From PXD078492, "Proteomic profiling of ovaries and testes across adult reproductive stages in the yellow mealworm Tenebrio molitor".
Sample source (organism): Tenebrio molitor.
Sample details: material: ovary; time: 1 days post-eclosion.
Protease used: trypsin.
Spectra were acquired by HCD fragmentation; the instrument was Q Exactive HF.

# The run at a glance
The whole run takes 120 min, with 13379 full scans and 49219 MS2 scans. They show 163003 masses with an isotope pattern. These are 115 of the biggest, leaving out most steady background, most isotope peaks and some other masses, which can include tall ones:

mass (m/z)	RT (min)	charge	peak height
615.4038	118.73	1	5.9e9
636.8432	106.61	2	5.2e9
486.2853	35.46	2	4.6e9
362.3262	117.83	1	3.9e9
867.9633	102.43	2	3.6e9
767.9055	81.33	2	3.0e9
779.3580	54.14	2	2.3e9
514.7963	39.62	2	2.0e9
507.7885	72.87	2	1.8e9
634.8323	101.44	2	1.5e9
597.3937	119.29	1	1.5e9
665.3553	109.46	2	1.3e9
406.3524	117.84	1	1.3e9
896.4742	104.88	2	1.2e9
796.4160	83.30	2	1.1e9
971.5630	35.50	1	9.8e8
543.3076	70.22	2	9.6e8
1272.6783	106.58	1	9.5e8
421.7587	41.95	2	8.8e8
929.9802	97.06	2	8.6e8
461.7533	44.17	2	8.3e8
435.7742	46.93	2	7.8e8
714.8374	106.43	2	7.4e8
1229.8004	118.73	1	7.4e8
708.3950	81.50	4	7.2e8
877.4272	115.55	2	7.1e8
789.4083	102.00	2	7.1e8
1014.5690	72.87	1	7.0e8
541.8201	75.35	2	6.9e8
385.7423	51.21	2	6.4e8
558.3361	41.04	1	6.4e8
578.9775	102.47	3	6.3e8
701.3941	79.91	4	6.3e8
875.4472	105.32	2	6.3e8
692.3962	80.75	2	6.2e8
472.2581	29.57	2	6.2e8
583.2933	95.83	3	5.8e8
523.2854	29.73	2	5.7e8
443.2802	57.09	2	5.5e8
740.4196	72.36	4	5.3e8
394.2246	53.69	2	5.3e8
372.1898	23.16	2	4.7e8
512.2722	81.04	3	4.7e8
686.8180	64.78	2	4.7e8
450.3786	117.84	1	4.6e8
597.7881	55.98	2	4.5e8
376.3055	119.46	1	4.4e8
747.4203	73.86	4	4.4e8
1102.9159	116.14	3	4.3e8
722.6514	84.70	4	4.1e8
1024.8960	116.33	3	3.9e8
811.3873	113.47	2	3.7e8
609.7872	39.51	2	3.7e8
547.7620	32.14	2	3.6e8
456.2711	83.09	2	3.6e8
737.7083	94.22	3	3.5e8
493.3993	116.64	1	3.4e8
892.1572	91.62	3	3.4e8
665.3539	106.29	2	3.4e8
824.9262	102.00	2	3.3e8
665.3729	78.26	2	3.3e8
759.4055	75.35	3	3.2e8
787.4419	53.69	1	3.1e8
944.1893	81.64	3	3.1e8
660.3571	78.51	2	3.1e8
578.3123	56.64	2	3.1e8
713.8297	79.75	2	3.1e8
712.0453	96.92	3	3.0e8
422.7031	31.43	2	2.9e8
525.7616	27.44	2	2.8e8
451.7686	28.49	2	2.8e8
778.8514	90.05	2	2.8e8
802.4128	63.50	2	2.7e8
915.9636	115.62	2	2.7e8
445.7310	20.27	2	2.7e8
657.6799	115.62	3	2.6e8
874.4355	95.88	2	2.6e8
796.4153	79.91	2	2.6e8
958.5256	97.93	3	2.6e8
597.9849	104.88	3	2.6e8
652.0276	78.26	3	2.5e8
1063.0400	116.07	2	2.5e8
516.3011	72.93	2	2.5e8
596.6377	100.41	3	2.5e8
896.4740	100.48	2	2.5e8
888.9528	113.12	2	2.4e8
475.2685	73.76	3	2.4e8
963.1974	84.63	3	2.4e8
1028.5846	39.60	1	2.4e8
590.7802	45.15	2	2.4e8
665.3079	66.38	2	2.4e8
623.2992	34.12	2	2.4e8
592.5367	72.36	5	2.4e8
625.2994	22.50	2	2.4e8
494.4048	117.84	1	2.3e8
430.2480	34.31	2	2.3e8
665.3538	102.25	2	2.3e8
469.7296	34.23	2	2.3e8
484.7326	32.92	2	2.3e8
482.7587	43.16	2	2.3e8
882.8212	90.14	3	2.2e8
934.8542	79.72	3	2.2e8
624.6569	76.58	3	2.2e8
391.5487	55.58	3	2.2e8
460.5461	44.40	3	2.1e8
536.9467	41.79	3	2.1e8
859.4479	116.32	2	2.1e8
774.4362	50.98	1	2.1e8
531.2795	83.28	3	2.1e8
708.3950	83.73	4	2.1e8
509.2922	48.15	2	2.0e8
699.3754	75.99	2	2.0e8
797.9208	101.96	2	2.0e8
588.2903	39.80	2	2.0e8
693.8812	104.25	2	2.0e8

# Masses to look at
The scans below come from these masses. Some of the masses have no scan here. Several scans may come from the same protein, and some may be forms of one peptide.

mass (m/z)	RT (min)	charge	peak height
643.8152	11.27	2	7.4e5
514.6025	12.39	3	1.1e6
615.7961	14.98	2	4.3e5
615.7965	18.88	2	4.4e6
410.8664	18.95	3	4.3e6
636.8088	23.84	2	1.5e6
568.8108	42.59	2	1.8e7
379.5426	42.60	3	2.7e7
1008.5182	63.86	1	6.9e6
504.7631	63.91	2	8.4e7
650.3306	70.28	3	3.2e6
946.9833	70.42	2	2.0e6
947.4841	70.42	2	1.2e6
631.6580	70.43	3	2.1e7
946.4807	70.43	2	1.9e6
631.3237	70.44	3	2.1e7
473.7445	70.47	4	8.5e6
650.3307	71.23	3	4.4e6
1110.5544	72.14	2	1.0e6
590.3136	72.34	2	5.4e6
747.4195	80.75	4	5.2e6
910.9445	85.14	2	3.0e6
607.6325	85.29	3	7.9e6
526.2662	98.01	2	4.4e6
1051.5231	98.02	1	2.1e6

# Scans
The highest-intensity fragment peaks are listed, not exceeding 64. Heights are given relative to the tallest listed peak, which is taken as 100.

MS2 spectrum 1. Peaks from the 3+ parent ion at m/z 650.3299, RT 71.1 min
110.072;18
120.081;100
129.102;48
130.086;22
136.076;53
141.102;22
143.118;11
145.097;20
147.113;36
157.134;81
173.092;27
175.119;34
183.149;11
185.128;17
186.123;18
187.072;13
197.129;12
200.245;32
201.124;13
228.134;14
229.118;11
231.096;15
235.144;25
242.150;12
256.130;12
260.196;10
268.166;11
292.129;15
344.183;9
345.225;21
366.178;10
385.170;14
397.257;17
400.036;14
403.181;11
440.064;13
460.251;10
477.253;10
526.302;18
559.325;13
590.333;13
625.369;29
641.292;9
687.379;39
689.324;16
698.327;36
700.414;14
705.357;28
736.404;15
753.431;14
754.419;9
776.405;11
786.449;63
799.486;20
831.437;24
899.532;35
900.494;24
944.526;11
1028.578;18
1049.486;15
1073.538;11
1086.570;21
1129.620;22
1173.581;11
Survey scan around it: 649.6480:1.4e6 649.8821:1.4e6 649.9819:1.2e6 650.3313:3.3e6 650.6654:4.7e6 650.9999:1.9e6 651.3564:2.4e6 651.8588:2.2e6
Matched peaks: 110.072: H immonium; 120.081: F immonium; 129.102: y1-H2O; 130.086: y1-NH3; 147.113: y1; 186.123: b1; 256.130: b2-NH3; 260.196: y2; 292.129: internal SGF; 344.183: b6-H2O 2+; 366.178: internal VEH; 397.257: y3; 477.253: b4; 526.302: y4; 590.333: b5; 625.369: y5; 705.357: b6; 736.404: y6-NH3; 753.431: y6; 776.405: b7; 900.494: y7; 1049.486: b10; 1086.570: y9; 1173.581: y10
Proposed peptides:
1. (+57.02)-KSGFIDASGEFQVEHIK | 80%
2. something else | 20%
Protein: 12 kDa hemolymph protein c (Q7YWD6), if the peptide is right

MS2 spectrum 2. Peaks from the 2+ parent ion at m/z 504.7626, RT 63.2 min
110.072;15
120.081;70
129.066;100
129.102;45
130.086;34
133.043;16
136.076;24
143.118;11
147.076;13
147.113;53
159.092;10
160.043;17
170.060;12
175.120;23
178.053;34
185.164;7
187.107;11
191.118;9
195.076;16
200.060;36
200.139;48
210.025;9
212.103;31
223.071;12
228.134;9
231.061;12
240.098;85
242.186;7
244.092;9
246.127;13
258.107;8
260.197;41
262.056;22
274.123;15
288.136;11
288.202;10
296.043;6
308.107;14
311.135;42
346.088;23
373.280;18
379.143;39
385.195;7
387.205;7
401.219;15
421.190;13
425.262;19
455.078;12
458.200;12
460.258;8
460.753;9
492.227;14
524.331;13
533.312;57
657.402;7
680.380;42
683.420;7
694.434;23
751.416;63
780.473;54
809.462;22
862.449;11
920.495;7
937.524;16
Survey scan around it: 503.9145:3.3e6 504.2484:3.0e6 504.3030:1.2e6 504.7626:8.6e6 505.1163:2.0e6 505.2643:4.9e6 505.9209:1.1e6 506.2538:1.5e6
Matched peaks: 120.081: F immonium; 129.102: y1-H2O; 130.086: y1-NH3; 133.043: C(cam) immonium; 147.113: y1; 240.098: b2-H2O; 242.186: y2-H2O; 258.107: b2; 260.197: y2; 311.135: b3-H2O; 373.280: y3; 379.143: internal AFC(+57.02); 387.205: internal C(+57.02)IL; 421.190: internal FC(+57.02)I; 458.200: b4-H2O; 492.227: internal AFC(+57.02)I; 533.312: y4; 680.380: y5; 751.416: y6; 862.449: y7-NH3
Proposed peptides:
1. EQAFC(+57.02)ILK | 98%
Protein: 12 kDa hemolymph protein c (Q7YWD6)

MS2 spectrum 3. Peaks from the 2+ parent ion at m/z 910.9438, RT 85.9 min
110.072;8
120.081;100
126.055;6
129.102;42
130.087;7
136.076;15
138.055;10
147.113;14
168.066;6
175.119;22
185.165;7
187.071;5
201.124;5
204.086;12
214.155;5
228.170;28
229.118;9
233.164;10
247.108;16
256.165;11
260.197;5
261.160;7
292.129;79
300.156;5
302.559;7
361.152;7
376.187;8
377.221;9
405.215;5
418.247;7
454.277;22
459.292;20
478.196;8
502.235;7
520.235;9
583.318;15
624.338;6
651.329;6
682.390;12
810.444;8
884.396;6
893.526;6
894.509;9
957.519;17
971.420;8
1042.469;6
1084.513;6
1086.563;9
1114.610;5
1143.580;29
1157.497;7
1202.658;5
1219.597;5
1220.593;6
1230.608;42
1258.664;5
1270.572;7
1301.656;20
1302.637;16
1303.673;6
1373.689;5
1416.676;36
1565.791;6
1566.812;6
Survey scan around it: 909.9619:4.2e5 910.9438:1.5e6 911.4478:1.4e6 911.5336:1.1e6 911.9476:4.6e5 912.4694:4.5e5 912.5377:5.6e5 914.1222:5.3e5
Matched peaks: 110.072: H immonium; 120.081: F immonium; 129.102: y1-H2O; 130.087: y1-NH3; 147.113: y1; 187.071: internal DA; 201.124: internal ID-CO; 229.118: internal ID; 233.164: internal FI-CO; 260.197: y2; 261.160: internal FI; 292.129: b3; 300.156: internal IDA; 376.187: internal FID; 377.221: a4; 405.215: b4; 454.277: y3; 502.235: b5-H2O; 520.235: b5; 583.318: y4; 651.329: y11 2+; 682.390: y5; 810.444: y6; 957.519: y7; 1086.563: y8; 1143.580: y9; 1230.608: y10; 1301.656: y11; 1416.676: y12
Proposed peptides:
1. SGFIDASGEFQVEH(+57.02)IK | 75%
2. something else | 25%
Protein: 12 kDa hemolymph protein c (Q7YWD6), if the peptide is right

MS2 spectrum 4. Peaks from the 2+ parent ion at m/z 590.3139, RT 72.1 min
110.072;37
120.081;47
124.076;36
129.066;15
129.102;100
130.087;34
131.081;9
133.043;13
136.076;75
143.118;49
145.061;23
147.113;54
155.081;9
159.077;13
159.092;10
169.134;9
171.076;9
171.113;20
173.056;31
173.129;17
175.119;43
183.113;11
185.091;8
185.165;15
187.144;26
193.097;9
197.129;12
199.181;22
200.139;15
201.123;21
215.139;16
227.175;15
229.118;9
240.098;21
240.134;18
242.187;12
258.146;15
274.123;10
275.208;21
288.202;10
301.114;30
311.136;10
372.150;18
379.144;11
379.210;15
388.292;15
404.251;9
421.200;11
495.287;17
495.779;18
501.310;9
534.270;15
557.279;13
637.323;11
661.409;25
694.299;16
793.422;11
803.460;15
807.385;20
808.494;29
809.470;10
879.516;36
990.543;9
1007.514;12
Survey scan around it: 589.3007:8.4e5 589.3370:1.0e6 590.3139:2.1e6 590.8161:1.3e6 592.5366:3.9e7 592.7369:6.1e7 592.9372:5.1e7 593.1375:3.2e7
Matched peaks: 120.081: F immonium; 129.102: y1-H2O; 130.087: y1-NH3; 133.043: C(cam) immonium; 145.061: a1; 147.113: y1; 173.056: b1; 275.208: y2; 301.114: b2; 372.150: b3; 379.144: internal AFC(+57.02); 388.292: y3; 495.779: y8-NH3 2+; 661.409: y5; 879.516: y7; 990.543: y8-NH3
Proposed peptides:
1. (+43.01)-EQAFC(+57.02)ILKK | 90%
Protein: 12 kDa hemolymph protein c (Q7YWD6)

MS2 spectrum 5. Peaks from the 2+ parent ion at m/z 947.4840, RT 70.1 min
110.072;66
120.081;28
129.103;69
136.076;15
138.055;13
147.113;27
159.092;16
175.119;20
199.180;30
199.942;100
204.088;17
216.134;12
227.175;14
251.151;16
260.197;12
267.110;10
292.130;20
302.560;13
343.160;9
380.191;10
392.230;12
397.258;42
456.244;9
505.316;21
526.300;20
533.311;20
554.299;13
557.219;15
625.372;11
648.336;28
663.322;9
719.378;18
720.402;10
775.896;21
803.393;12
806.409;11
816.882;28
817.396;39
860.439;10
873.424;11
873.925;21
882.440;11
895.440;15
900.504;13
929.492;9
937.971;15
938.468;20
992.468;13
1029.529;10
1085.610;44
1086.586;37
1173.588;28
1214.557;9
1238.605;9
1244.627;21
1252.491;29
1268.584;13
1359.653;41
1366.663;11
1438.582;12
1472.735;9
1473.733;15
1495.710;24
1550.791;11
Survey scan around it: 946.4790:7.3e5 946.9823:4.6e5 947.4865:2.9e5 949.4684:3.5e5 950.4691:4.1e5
Matched peaks: 110.072: H immonium; 120.081: F immonium; 129.103: y1-H2O; 147.113: y1; 216.134: b2; 251.151: internal HI; 260.197: y2; 267.110: internal EH; 292.130: internal SGF; 380.191: internal EHI; 397.258: y3; 505.316: a5; 526.300: y4; 533.311: b5; 625.372: y5; 648.336: b6; 719.378: b7; 806.409: b8; 816.882: b15 2+; 873.424: b16 2+; 873.925: y16-NH3 2+; 882.440: y16 2+; 900.504: y7; 937.971: precursor-NH3 2+; 938.468: precursor-NH3 2+ 13C; 992.468: b10; 1029.529: y8; 1173.588: y10; 1244.627: y11; 1359.653: y12; 1366.663: b13; 1472.735: y13; 1473.733: y13 13C; 1495.710: b14
Proposed peptides:
1. KSGFIDASGEFQVEHIK as its M+2 isotope | 99%
Protein: 12 kDa hemolymph protein c (Q7YWD6)

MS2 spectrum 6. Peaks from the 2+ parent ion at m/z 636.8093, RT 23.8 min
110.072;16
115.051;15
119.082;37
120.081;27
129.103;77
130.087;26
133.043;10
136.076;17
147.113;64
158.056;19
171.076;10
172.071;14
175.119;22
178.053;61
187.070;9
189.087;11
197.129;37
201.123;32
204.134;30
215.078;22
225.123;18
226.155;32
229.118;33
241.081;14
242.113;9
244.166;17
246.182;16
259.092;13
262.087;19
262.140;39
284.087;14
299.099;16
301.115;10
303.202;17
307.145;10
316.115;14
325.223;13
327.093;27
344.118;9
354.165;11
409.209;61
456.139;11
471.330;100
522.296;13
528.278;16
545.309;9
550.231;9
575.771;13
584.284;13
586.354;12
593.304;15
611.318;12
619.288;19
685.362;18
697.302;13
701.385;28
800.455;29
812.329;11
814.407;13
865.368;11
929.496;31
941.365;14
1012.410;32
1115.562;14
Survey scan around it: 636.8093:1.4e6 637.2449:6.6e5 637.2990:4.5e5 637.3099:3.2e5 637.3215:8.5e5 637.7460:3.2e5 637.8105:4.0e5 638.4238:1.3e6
Matched peaks: 129.103: y1-H2O; 130.087: y1-NH3; 147.113: y1; 158.056: b1; 215.078: b2; 246.182: y2; 316.115: internal GEE; 325.223: internal PKV; 327.093: b3-NH3; 344.118: b3; 456.139: b4-NH3; 471.330: y4; 586.354: y5; 701.385: y6; 800.455: y7; 929.496: y8; 1115.562: y10
Proposed peptides:
1. (+43.01)-NGEEVDDPKVK | 75%
2. something else | 25%
Protein: 12 kDa hemolymph protein c (Q7YWD6), if the peptide is right

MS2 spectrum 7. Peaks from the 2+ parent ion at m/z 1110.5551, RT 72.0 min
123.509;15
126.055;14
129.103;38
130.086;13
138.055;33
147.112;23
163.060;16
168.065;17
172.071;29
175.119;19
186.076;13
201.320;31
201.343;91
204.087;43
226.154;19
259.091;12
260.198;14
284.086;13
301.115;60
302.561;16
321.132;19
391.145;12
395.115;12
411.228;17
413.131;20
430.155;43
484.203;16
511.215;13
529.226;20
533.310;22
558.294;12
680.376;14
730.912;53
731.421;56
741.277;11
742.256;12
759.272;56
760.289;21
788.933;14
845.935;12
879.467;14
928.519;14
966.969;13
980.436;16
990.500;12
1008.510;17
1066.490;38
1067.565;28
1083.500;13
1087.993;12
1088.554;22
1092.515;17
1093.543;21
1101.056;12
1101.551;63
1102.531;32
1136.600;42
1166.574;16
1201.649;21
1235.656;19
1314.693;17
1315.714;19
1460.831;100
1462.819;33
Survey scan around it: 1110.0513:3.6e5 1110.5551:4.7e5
Matched peaks: 129.103: y1-H2O; 130.086: y1-NH3; 147.112: y1; 172.071: b2; 226.154: internal PK; 259.091: internal EE; 260.198: y2; 284.086: b3-NH3; 301.115: b3; 413.131: b4-NH3; 430.155: b4; 484.203: b9-NH3 2+; 511.215: b5-H2O; 529.226: b5; 533.310: y4; 680.376: y5; 730.912: y12 2+; 741.277: b7-H2O; 742.256: b7-NH3; 759.272: b7; 845.935: y14 2+; 879.467: y7; 990.500: y8-H2O; 1008.510: y8; 1066.490: b10-NH3; 1083.500: b10; 1101.056: precursor-H2O 2+; 1101.551: precursor-NH3 2+; 1136.600: y9; 1460.831: y12
Proposed peptides:
1. NGEEVDDPKVKEQAFC(+57.02)ILK as its M+1 isotope | 99%
Protein: 12 kDa hemolymph protein c (Q7YWD6)

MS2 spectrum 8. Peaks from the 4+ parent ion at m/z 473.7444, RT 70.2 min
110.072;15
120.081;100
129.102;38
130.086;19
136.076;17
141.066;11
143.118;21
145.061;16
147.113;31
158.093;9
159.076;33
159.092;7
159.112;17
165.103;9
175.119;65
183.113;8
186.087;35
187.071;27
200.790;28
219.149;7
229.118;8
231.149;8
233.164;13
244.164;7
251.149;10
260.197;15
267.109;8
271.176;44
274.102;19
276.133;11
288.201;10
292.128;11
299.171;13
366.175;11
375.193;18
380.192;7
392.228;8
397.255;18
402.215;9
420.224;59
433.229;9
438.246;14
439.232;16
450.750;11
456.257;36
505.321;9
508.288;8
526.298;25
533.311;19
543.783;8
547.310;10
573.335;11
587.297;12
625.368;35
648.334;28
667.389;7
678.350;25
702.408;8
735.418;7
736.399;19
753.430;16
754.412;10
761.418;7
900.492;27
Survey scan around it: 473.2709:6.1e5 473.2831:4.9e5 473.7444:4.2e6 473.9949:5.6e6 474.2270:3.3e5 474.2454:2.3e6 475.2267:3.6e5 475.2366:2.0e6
Matched peaks: 110.072: H immonium; 120.081: F immonium; 129.102: y1-H2O; 130.086: y1-NH3; 141.066: internal AS-H2O; 145.061: internal SG; 147.113: y1; 159.076: internal AS; 187.071: internal DA; 229.118: internal ID; 251.149: internal HI; 260.197: y2; 267.109: internal EH; 274.102: internal DAS; 276.133: internal FQ; 292.128: internal SGF; 366.175: internal VEH; 380.192: internal EHI; 392.228: a4; 397.255: y3; 402.215: b4-H2O; 420.224: b4; 450.750: y7 2+; 508.288: y4-H2O; 526.298: y4; 533.311: b5; 543.783: y9 2+; 587.297: y10 2+; 625.368: y5; 648.334: b6; 735.418: y6-H2O; 736.399: y6-NH3; 753.430: y6; 900.492: y7
Proposed peptides:
1. KSGFIDASGEFQVEHIK | 99%
Protein: 12 kDa hemolymph protein c (Q7YWD6)

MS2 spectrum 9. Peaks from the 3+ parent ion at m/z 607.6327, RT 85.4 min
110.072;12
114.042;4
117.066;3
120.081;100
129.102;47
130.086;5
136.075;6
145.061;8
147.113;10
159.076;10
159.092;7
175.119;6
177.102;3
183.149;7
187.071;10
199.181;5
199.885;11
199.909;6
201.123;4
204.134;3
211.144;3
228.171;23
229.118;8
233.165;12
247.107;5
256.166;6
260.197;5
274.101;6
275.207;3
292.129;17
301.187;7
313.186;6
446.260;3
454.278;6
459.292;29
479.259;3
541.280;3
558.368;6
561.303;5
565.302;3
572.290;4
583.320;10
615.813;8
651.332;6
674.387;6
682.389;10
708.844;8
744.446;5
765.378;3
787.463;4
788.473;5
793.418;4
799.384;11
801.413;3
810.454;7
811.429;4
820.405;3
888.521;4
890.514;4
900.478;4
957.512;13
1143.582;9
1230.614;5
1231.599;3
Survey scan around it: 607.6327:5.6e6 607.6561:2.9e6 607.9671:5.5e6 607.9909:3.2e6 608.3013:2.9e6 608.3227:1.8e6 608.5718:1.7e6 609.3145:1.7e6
Matched peaks: 110.072: H immonium; 117.066: a2; 120.081: F immonium; 129.102: y1-H2O; 130.086: y1-NH3; 145.061: b2; 147.113: y1; 159.076: internal AS; 187.071: internal DA; 201.123: internal ID-CO; 229.118: internal ID; 260.197: y2; 292.129: b3; 454.278: y3; 479.259: y7 2+; 565.302: y4-H2O; 572.290: y9 2+; 583.320: y4; 615.813: y10 2+; 651.332: y11 2+; 682.389: y5; 708.844: y12 2+; 765.378: y13 2+; 793.418: y6-NH3; 810.454: y6; 957.512: y7; 1143.582: y9; 1230.614: y10
Proposed peptides:
1. SGFIDASGEFQVEH(+57.02)IK | 75%
2. something else | 25%
Protein: 12 kDa hemolymph protein c (Q7YWD6), if the peptide is right

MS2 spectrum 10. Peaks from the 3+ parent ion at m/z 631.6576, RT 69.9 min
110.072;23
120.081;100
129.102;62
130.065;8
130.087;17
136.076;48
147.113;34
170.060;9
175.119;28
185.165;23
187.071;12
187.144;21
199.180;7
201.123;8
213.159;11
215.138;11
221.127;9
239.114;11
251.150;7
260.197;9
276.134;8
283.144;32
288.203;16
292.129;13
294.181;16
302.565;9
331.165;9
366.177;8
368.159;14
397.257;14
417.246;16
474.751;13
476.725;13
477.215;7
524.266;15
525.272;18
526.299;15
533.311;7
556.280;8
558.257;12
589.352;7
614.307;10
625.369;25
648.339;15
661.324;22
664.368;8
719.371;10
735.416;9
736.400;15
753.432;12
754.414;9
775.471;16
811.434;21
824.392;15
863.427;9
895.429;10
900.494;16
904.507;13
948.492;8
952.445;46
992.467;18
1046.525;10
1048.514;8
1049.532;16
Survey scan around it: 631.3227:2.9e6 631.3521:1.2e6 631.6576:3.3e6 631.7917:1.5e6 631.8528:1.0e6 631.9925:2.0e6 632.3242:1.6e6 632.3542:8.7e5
Matched peaks: 110.072: H immonium; 120.081: F immonium; 129.102: y1-H2O; 130.087: y1-NH3; 147.113: y1; 260.197: y2; 292.129: internal SGF; 366.177: internal VEH; 397.257: y3; 526.299: y4; 533.311: b5; 614.307: y11-NH3 2+; 625.369: y5; 648.339: b6; 719.371: b7; 735.416: y6-H2O; 736.400: y6-NH3; 753.432: y6; 863.427: b9; 900.494: y7; 992.467: b10
Proposed peptides:
1. KSGFIDASGEFQVEHIK as its M+1 isotope | 99%
Protein: 12 kDa hemolymph protein c (Q7YWD6)

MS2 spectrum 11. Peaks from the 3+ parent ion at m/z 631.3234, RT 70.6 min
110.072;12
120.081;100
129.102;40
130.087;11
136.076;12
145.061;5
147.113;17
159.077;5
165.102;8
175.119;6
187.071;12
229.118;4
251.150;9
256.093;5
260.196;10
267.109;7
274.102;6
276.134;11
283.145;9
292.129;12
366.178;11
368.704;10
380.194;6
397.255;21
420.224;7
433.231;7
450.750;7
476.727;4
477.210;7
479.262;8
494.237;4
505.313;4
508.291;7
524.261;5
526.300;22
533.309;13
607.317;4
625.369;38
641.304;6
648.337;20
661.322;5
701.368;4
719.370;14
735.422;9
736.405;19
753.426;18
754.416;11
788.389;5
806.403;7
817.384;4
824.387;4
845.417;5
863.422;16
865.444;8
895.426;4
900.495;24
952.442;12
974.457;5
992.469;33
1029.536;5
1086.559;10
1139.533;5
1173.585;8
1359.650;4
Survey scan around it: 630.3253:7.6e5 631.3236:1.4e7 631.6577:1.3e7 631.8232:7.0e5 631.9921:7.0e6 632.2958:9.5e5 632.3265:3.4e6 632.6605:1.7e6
Same neutral mass as scan 8, in a different charge state and at about the same time. Recurring here: scan 8's y1, y2, y3, y4, y5, y6, y7 and y7 2+.
Matched peaks: 110.072: H immonium; 120.081: F immonium; 129.102: y1-H2O; 130.087: y1-NH3; 145.061: internal SG; 147.113: y1; 159.077: internal AS; 187.071: internal DA; 229.118: internal ID; 251.150: internal HI; 256.093: internal DAS-H2O; 260.196: y2; 267.109: internal EH; 274.102: internal DAS; 276.134: internal FQ; 292.129: internal SGF; 366.178: internal VEH; 368.704: y6-NH3 2+; 380.194: internal EHI; 397.255: y3; 420.224: b4; 450.750: y7 2+; 479.262: internal VEHI; 494.237: internal QVEH; 505.313: a5; 508.291: y4-H2O; 526.300: y4; 533.309: b5; 625.369: y5; 648.337: b6; 701.368: b7-H2O; 719.370: b7; 735.422: y6-H2O; 736.405: y6-NH3; 753.426: y6; 788.389: b8-H2O; 806.403: b8; 845.417: b9-H2O; 863.422: b9; 900.495: y7; 974.457: b10-H2O; 992.469: b10; 1029.536: y8; 1086.559: y9; 1139.533: b11; 1173.585: y10; 1359.650: y12
Proposed peptides:
1. KSGFIDASGEFQVEHIK | 99%
Protein: 12 kDa hemolymph protein c (Q7YWD6)

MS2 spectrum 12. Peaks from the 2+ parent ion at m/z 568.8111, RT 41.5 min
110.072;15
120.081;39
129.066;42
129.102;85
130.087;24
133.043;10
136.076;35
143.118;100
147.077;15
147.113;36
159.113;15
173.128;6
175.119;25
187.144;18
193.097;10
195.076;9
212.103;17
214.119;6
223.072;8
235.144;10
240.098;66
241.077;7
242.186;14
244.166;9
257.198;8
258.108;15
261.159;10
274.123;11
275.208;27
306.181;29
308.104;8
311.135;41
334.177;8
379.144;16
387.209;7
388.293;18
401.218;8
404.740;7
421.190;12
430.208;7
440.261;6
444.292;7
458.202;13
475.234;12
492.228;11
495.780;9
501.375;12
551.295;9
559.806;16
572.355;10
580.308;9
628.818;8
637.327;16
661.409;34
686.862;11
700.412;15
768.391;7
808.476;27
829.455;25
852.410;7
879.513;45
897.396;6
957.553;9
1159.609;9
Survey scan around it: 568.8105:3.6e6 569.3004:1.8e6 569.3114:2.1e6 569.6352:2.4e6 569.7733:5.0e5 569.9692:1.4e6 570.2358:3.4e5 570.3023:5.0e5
Against scan 4, the neutral mass is about 43.01 Da lighter. Shared peaks include scan 4's y1, y2, y3, y5 and y7. Shifted by that mass: scan 4's b2 to 258.108.
Matched peaks: 120.081: F immonium; 129.102: y1-H2O; 130.087: y1-NH3; 133.043: C(cam) immonium; 147.113: y1; 240.098: b2-H2O; 257.198: y2-H2O; 258.108: b2; 275.208: y2; 311.135: b3-H2O; 379.144: internal AFC(+57.02); 387.209: internal C(+57.02)IL; 388.293: y3; 404.740: y6 2+; 421.190: internal FC(+57.02)I; 440.261: y7 2+; 458.202: b4-H2O; 492.228: internal AFC(+57.02)I; 495.780: y8-NH3 2+; 501.375: y4; 559.806: precursor-H2O 2+; 661.409: y5; 808.476: y6; 879.513: y7
Proposed peptides:
1. EQAFC(+57.02)ILKK | 99%
Protein: 12 kDa hemolymph protein c (Q7YWD6)

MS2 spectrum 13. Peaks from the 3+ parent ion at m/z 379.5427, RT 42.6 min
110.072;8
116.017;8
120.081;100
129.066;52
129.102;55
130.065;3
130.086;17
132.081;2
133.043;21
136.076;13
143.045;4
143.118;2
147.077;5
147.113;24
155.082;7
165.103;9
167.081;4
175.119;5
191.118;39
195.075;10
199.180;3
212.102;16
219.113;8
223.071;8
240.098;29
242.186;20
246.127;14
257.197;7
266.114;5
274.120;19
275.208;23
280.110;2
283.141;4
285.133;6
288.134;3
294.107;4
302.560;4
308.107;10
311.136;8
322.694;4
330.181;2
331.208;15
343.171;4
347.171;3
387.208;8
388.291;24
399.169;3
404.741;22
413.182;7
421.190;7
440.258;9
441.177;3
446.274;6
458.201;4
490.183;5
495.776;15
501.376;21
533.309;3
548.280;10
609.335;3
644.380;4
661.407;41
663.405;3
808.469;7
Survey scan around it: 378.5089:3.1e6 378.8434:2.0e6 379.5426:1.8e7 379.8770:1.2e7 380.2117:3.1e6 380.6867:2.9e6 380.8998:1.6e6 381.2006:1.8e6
Same neutral mass as scan 12, in a different charge state. Shared peaks include that scan's y1, y2, y3, y4, y5, y6, y6 2+ and y7 2+.
Matched peaks: 120.081: F immonium; 129.102: y1-H2O; 130.086: y1-NH3; 133.043: C(cam) immonium; 147.113: y1; 191.118: internal AF-CO; 219.113: internal AF; 240.098: b2-H2O; 242.186: internal LK; 246.127: internal C(+57.02)I-CO; 257.197: y2-H2O; 274.120: internal C(+57.02)I; 275.208: y2; 280.110: internal FC(+57.02)-CO; 308.107: internal FC(+57.02); 311.136: b3-H2O; 322.694: y5-NH3 2+; 331.208: y5 2+; 347.171: internal QAF; 387.208: internal C(+57.02)IL; 388.291: y3; 404.741: y6 2+; 421.190: internal FC(+57.02)I; 440.258: y7 2+; 458.201: b4-H2O; 495.776: y8-NH3 2+; 501.376: y4; 644.380: y5-NH3; 661.407: y5; 808.469: y6
Proposed peptides:
1. EQAFC(+57.02)ILKK | 99%
Protein: 12 kDa hemolymph protein c (Q7YWD6)

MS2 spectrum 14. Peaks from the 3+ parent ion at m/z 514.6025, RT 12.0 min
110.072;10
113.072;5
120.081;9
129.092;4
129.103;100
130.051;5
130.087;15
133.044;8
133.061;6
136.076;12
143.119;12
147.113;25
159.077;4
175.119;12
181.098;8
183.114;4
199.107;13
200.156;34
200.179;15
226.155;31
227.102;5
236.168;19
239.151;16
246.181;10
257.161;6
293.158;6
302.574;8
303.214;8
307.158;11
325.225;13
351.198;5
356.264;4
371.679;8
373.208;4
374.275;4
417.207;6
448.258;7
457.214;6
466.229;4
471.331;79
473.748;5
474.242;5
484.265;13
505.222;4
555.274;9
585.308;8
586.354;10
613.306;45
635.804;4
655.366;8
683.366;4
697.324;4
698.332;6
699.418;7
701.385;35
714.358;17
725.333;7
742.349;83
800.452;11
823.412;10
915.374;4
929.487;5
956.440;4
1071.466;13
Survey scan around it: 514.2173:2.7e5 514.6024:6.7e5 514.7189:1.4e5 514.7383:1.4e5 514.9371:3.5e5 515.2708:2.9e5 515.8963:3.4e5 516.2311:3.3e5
Matched peaks: 129.103: a1; 130.087: y1-NH3; 147.113: y1; 226.155: internal PK; 236.168: y4 2+; 246.181: y2; 307.158: b5 2+; 325.225: internal PKV; 351.198: y6 2+; 356.264: y3-H2O; 371.679: b6 2+; 374.275: y3; 457.214: internal RNGE; 471.331: y4; 484.265: b4; 585.308: a5; 586.354: y5; 613.306: b5; 683.366: y6-H2O; 701.385: y6; 714.358: a6; 725.333: b6-NH3; 742.349: b6; 800.452: y7; 823.412: b7-H2O; 929.487: y8; 956.440: b8; 1071.466: b9
Proposed peptides:
1. (+57.02)-VRNGEEVDDPKVK | 40%
2. VRNGE(+57.02)EVDDPKVK | 10%
3. something else | 50%
Protein: 12 kDa hemolymph protein c (Q7YWD6), if the peptide is right

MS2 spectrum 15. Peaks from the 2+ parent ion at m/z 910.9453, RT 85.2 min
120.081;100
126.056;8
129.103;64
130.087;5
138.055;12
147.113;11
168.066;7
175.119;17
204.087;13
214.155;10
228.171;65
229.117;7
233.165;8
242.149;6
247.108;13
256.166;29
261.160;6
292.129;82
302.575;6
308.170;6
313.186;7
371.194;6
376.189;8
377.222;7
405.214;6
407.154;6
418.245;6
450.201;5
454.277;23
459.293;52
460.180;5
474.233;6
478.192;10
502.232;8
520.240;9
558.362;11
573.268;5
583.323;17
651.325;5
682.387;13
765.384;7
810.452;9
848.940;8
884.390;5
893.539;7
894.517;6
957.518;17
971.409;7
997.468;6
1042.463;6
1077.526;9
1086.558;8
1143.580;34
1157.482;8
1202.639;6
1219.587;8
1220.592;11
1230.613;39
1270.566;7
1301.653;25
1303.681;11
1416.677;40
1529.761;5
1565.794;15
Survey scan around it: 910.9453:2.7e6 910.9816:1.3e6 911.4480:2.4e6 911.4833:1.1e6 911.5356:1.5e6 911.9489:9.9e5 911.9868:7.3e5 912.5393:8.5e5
Matched peaks: 120.081: F immonium; 129.103: y1-H2O; 130.087: y1-NH3; 147.113: y1; 229.117: internal ID; 233.165: internal FI-CO; 261.160: internal FI; 292.129: b3; 308.170: internal H(+57.02)I; 376.189: internal FID; 377.222: a4; 405.214: b4; 454.277: y3; 502.232: b5-H2O; 520.240: b5; 573.268: b6-H2O; 583.323: y4; 651.325: y11 2+; 682.387: y5; 765.384: y13 2+; 810.452: y6; 957.518: y7; 1086.558: y8; 1143.580: y9; 1230.613: y10; 1301.653: y11; 1416.677: y12; 1529.761: y13
Proposed peptides:
1. SGFIDASGEFQVEH(+57.02)IK | 75%
2. something else | 25%
Protein: 12 kDa hemolymph protein c (Q7YWD6), if the peptide is right

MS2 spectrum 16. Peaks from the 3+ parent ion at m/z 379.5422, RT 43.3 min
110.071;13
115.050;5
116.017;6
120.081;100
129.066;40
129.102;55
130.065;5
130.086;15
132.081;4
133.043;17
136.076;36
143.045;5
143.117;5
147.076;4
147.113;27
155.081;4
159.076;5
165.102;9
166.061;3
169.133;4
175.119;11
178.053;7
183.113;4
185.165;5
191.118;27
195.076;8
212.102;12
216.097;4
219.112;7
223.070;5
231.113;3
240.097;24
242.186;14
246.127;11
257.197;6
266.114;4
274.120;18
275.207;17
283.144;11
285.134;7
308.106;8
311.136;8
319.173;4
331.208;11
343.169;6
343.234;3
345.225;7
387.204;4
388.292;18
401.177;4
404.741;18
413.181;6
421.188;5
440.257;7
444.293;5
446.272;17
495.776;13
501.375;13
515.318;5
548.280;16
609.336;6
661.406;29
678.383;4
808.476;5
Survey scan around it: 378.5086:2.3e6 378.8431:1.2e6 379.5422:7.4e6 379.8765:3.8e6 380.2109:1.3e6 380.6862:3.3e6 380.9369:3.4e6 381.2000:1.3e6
The same precursor as scan 13. The peaks in common include that scan's y2, y3, y4, y5, y5 2+, y6, y6 2+ and y7 2+.
Matched peaks: 120.081: F immonium; 129.102: y1-H2O; 130.086: y1-NH3; 133.043: C(cam) immonium; 147.113: y1; 240.097: b2-H2O; 257.197: y2-H2O; 275.207: y2; 311.136: b3-H2O; 331.208: y5 2+; 387.204: internal C(+57.02)IL; 388.292: y3; 404.741: y6 2+; 421.188: internal FC(+57.02)I; 440.257: y7 2+; 495.776: y8-NH3 2+; 501.375: y4; 661.406: y5; 808.476: y6
Proposed peptides:
1. EQAFC(+57.02)ILKK | 99%
Protein: 12 kDa hemolymph protein c (Q7YWD6)

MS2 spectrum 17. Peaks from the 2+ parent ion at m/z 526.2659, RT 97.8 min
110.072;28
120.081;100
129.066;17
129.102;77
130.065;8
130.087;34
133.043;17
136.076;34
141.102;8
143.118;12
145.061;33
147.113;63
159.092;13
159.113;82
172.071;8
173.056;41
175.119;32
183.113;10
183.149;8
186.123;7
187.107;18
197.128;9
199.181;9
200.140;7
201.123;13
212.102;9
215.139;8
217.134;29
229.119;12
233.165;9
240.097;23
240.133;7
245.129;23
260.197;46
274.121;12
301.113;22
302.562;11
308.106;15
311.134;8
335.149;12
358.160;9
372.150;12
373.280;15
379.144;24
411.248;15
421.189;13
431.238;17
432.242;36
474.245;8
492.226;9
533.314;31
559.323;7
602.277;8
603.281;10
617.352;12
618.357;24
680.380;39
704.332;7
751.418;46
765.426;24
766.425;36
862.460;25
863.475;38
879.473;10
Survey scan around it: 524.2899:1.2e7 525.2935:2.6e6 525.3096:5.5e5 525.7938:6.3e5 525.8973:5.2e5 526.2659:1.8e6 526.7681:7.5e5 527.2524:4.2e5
Relative to scan 2, the neutral mass is about 43.01 Da heavier. Shared peaks include that scan's y1, y2, y3, y4, y5 and y6. Shifted by that mass: scan 2's b2 to 301.113.
Matched peaks: 120.081: F immonium; 129.102: y1-H2O; 130.087: y1-NH3; 133.043: C(cam) immonium; 145.061: a1; 147.113: y1; 173.056: b1; 260.197: y2; 301.113: b2; 372.150: b3; 373.280: y3; 379.144: internal AFC(+57.02); 421.189: internal FC(+57.02)I; 492.226: internal AFC(+57.02)I; 533.314: y4; 680.380: y5; 751.418: y6; 879.473: y7
Proposed peptides:
1. (+43.01)-EQAFC(+57.02)ILK | 90%
Protein: 12 kDa hemolymph protein c (Q7YWD6)

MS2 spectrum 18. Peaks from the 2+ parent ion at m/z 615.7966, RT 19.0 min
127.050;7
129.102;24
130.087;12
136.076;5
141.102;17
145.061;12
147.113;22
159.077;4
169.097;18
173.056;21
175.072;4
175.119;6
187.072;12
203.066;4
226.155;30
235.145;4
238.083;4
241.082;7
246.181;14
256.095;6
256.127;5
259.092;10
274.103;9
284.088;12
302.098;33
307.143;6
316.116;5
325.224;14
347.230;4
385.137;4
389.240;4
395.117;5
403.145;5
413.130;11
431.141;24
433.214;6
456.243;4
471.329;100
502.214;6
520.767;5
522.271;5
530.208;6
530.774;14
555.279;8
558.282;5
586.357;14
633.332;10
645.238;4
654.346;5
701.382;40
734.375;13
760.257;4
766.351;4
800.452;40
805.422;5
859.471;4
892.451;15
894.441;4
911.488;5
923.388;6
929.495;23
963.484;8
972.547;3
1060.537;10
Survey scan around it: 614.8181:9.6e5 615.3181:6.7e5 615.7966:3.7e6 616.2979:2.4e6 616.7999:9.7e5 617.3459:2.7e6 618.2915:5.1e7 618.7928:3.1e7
Matched peaks: 129.102: y1-H2O; 130.087: y1-NH3; 145.061: a2; 147.113: y1; 159.077: internal GE-CO; 173.056: b2; 187.072: internal GE; 226.155: internal PK; 241.082: internal EE-H2O; 246.181: y2; 259.092: internal EE; 274.103: a3; 284.088: b3-H2O; 302.098: b3; 316.116: internal GEE; 325.224: internal PKV; 403.145: a4; 413.130: b4-H2O; 431.141: b4; 456.243: y8-H2O 2+; 471.329: y4; 502.214: a5; 520.767: y9-H2O 2+; 530.208: b5; 558.282: y10 2+; 586.357: y5; 645.238: b6; 701.382: y6; 760.257: b7; 800.452: y7; 911.488: y8-H2O; 929.495: y8
Proposed peptides:
1. N(+0.98)GEEVDDPKVK | 99%
Protein: 12 kDa hemolymph protein c (Q7YWD6)

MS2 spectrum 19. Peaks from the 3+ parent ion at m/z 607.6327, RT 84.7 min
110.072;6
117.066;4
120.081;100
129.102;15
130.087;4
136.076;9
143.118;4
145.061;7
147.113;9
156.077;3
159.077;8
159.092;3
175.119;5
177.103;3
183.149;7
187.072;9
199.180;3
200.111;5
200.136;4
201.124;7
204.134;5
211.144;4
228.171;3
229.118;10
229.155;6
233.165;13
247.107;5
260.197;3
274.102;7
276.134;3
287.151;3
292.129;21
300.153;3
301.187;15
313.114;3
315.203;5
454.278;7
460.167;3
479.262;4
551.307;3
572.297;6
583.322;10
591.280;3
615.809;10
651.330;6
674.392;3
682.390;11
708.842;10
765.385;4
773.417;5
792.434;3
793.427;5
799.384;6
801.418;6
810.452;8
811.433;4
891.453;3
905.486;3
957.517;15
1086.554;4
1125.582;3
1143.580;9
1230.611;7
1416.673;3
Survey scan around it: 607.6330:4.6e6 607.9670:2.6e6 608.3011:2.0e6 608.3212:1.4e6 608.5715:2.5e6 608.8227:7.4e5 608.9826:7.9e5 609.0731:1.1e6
Matched peaks: 110.072: H immonium; 117.066: a2; 120.081: F immonium; 129.102: y1-H2O; 130.087: y1-NH3; 145.061: b2; 147.113: y1; 159.077: internal AS; 187.072: internal DA; 201.124: internal ID-CO; 229.118: internal ID; 260.197: y2; 274.102: internal DAS; 276.134: internal FQ; 292.129: b3; 300.153: internal IDA; 454.278: y3; 479.262: y7 2+; 572.297: y9 2+; 583.322: y4; 591.280: b6; 615.809: y10 2+; 651.330: y11 2+; 682.390: y5; 708.842: y12 2+; 765.385: y13 2+; 792.434: y6-H2O; 793.427: y6-NH3; 810.452: y6; 957.517: y7; 1086.554: y8; 1143.580: y9; 1230.611: y10; 1416.673: y12
Proposed peptides:
1. SGFIDASGEFQVEH(+57.02)IK | 75%
2. something else | 25%
Protein: 12 kDa hemolymph protein c (Q7YWD6), if the peptide is right

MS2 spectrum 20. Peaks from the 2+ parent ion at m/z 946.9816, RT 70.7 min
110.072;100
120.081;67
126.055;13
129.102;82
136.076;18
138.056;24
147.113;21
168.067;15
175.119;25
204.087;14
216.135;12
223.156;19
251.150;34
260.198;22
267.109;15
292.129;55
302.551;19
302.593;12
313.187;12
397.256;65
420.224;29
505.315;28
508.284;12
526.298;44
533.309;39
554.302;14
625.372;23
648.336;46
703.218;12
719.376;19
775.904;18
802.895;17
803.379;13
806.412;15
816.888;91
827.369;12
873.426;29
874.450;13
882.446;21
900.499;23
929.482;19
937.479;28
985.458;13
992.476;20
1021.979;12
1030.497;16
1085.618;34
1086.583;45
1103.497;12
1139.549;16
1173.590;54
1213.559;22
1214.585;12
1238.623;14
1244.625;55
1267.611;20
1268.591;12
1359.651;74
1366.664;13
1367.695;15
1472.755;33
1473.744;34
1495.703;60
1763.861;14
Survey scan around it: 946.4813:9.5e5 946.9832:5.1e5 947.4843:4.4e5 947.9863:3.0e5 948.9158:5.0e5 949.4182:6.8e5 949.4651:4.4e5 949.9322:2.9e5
Matched peaks: 110.072: H immonium; 120.081: F immonium; 129.102: y1-H2O; 147.113: y1; 216.135: b2; 223.156: internal HI-CO; 251.150: internal HI; 260.198: y2; 267.109: internal EH; 292.129: internal SGF; 397.256: y3; 420.224: b4; 505.315: a5; 508.284: y4-H2O; 526.298: y4; 533.309: b5; 625.372: y5; 648.336: b6; 719.376: b7; 806.412: b8; 816.888: b15 2+; 873.426: b16 2+; 882.446: y16 2+; 900.499: y7; 937.479: precursor-H2O 2+; 992.476: b10; 1139.549: b11; 1173.590: y10; 1244.625: y11; 1267.611: b12; 1359.651: y12; 1366.664: b13; 1472.755: y13; 1495.703: b14; 1763.861: y16
Proposed peptides:
1. KSGFIDASGEFQVEHIK as its M+1 isotope | 99%
Protein: 12 kDa hemolymph protein c (Q7YWD6)

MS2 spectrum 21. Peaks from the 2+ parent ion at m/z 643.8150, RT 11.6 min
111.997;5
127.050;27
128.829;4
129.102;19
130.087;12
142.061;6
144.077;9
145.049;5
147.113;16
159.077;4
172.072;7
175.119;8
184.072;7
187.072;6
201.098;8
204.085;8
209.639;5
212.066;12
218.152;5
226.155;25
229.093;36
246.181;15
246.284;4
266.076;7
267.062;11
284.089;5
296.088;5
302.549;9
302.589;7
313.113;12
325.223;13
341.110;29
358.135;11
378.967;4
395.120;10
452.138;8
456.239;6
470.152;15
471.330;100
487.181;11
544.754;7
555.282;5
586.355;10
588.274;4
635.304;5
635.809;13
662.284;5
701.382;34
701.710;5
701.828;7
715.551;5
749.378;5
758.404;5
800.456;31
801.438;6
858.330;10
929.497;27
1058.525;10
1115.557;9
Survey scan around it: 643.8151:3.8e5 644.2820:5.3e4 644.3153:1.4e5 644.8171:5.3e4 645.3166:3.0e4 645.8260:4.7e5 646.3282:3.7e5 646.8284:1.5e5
Relative to scan 18, this peptide measures about 56.04 Da heavier. The peaks in common include that scan's y1, y2, y4, y5, y6, y7 and y8. Moved by the same mass: that scan's b2 to 229.093, b3 to 358.135, b4 to 487.181.
Matched peaks: 129.102: y1-H2O; 130.087: y1-NH3; 144.077: a1; 147.113: y1; 159.077: internal GE-CO; 172.072: b1; 187.072: internal GE; 201.098: a2; 212.066: b2-NH3; 226.155: internal PK; 229.093: b2; 246.181: y2; 325.223: internal PKV; 341.110: b3-NH3; 358.135: b3; 456.239: y8-H2O 2+; 470.152: b4-NH3; 471.330: y4; 487.181: b4; 586.355: y5; 635.304: precursor-NH3 2+; 701.382: y6; 800.456: y7; 929.497: y8; 1058.525: y9; 1115.557: y10
Proposed peptides:
1. (+57.02)-NGEEVDDPKVK | 75%
2. something else | 25%
Protein: 12 kDa hemolymph protein c (Q7YWD6), if the peptide is right

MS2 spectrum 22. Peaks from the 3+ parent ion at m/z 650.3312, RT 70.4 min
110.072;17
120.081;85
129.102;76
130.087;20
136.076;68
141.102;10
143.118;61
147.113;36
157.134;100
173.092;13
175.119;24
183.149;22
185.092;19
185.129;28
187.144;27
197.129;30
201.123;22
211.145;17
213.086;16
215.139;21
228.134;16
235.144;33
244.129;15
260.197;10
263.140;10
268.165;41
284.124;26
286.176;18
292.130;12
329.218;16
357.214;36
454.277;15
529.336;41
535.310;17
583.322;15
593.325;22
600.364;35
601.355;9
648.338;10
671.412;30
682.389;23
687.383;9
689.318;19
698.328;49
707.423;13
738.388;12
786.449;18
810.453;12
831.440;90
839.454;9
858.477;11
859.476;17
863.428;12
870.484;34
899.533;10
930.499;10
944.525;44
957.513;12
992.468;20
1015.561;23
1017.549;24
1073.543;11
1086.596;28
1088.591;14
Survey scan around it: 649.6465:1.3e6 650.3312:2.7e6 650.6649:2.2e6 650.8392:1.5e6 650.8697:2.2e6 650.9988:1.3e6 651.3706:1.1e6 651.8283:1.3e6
Against scan 8, this peptide measures about 57.02 Da heavier. Recurring here: scan 8's b6, y1 and y2. Shifted by that mass: scan 8's y3 to 454.277, y4 to 583.322, y5 to 682.389, y6 to 810.453, y7 to 957.513.
Matched peaks: 110.072: H immonium; 120.081: F immonium; 129.102: y1-H2O; 130.087: y1-NH3; 147.113: y1; 260.197: y2; 454.277: y3; 583.322: y4; 648.338: b6; 682.389: y5; 810.453: y6; 863.428: b9; 957.513: y7; 992.468: b10
Proposed peptides:
1. KSGFIDASGEFQVEH(+57.02)IK | 75%
2. something else | 25%
Protein: 12 kDa hemolymph protein c (Q7YWD6), if the peptide is right

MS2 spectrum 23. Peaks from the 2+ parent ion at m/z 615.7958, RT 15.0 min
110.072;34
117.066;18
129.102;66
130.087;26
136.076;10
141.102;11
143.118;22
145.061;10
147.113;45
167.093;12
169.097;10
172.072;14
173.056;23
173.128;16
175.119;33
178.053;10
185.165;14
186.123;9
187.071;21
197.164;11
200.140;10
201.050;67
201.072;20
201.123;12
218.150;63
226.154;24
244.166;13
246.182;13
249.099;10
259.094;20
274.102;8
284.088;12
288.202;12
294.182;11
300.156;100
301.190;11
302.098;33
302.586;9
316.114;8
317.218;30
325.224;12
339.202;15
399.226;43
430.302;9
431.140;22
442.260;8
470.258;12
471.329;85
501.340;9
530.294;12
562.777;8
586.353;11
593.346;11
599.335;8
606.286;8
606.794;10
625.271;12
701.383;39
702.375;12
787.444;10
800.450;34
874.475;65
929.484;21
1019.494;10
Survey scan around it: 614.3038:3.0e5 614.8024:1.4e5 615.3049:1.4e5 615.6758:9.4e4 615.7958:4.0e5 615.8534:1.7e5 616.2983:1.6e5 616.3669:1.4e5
The same precursor as scan 18, but 4 min earlier. Shared peaks include that scan's b3, b4, y1, y2, y4, y5, y6 and y7.
Matched peaks: 129.102: y1-H2O; 130.087: y1-NH3; 145.061: a2; 147.113: y1; 173.056: b2; 246.182: y2; 274.102: a3; 284.088: b3-H2O; 302.098: b3; 316.114: internal GEE; 325.224: internal PKV; 431.140: b4; 471.329: y4; 586.353: y5; 606.794: precursor-H2O 2+; 701.383: y6; 800.450: y7
Proposed peptides:
1. N(+0.98)GEEVDDPKVK | 98%
Protein: 12 kDa hemolymph protein c (Q7YWD6)

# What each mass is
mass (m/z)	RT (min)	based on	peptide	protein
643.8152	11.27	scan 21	(+57.02)-NGEEVDDPKVK (uncertain)	12 kDa hemolymph protein c (Q7YWD6), if the peptide is right
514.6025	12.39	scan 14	(+57.02)-VRNGEEVDDPKVK (only a guess)	12 kDa hemolymph protein c (Q7YWD6), if the peptide is right
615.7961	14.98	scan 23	N(+0.98)GEEVDDPKVK	12 kDa hemolymph protein c (Q7YWD6)
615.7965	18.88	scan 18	N(+0.98)GEEVDDPKVK	12 kDa hemolymph protein c (Q7YWD6)
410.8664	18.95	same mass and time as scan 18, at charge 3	N(+0.98)GEEVDDPKVK	12 kDa hemolymph protein c (Q7YWD6)
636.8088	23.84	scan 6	(+43.01)-NGEEVDDPKVK (uncertain)	12 kDa hemolymph protein c (Q7YWD6), if the peptide is right
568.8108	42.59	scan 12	EQAFC(+57.02)ILKK	12 kDa hemolymph protein c (Q7YWD6)
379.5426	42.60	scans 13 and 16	EQAFC(+57.02)ILKK	12 kDa hemolymph protein c (Q7YWD6)
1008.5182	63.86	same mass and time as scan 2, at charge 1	EQAFC(+57.02)ILK	12 kDa hemolymph protein c (Q7YWD6)
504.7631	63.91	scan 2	EQAFC(+57.02)ILK	12 kDa hemolymph protein c (Q7YWD6)
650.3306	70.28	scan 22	KSGFIDASGEFQVEH(+57.02)IK (uncertain)	12 kDa hemolymph protein c (Q7YWD6), if the peptide is right
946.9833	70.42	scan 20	KSGFIDASGEFQVEHIK as its M+1 isotope	12 kDa hemolymph protein c (Q7YWD6)
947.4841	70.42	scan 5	KSGFIDASGEFQVEHIK as its M+2 isotope	12 kDa hemolymph protein c (Q7YWD6)
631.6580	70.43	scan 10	KSGFIDASGEFQVEHIK as its M+1 isotope	12 kDa hemolymph protein c (Q7YWD6)
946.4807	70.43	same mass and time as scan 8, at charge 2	KSGFIDASGEFQVEHIK	12 kDa hemolymph protein c (Q7YWD6)
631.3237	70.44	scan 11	KSGFIDASGEFQVEHIK	12 kDa hemolymph protein c (Q7YWD6)
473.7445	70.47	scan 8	KSGFIDASGEFQVEHIK	12 kDa hemolymph protein c (Q7YWD6)
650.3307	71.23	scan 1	(+57.02)-KSGFIDASGEFQVEHIK (uncertain)	12 kDa hemolymph protein c (Q7YWD6), if the peptide is right
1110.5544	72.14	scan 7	NGEEVDDPKVKEQAFC(+57.02)ILK as its M+1 isotope	12 kDa hemolymph protein c (Q7YWD6)
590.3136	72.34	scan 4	(+43.01)-EQAFC(+57.02)ILKK	12 kDa hemolymph protein c (Q7YWD6)
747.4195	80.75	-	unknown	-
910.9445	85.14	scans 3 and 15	SGFIDASGEFQVEH(+57.02)IK (uncertain)	12 kDa hemolymph protein c (Q7YWD6), if the peptide is right
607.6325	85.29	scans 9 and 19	SGFIDASGEFQVEH(+57.02)IK (uncertain)	12 kDa hemolymph protein c (Q7YWD6), if the peptide is right
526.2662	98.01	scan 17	(+43.01)-EQAFC(+57.02)ILK	12 kDa hemolymph protein c (Q7YWD6)
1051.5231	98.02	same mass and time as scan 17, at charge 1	(+43.01)-EQAFC(+57.02)ILK	12 kDa hemolymph protein c (Q7YWD6)

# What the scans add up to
- Scans 2, 4, 5, 7, 8, 10, 11, 12, 13, 16, 17, 18, 20 and 23: 5 peptides of 12 kDa hemolymph protein c (Q7YWD6). These scans cover residues 48-83 of its 126 residues. Scans 1, 3, 6, 9, 14, 15, 19, 21 and 22 may belong here too.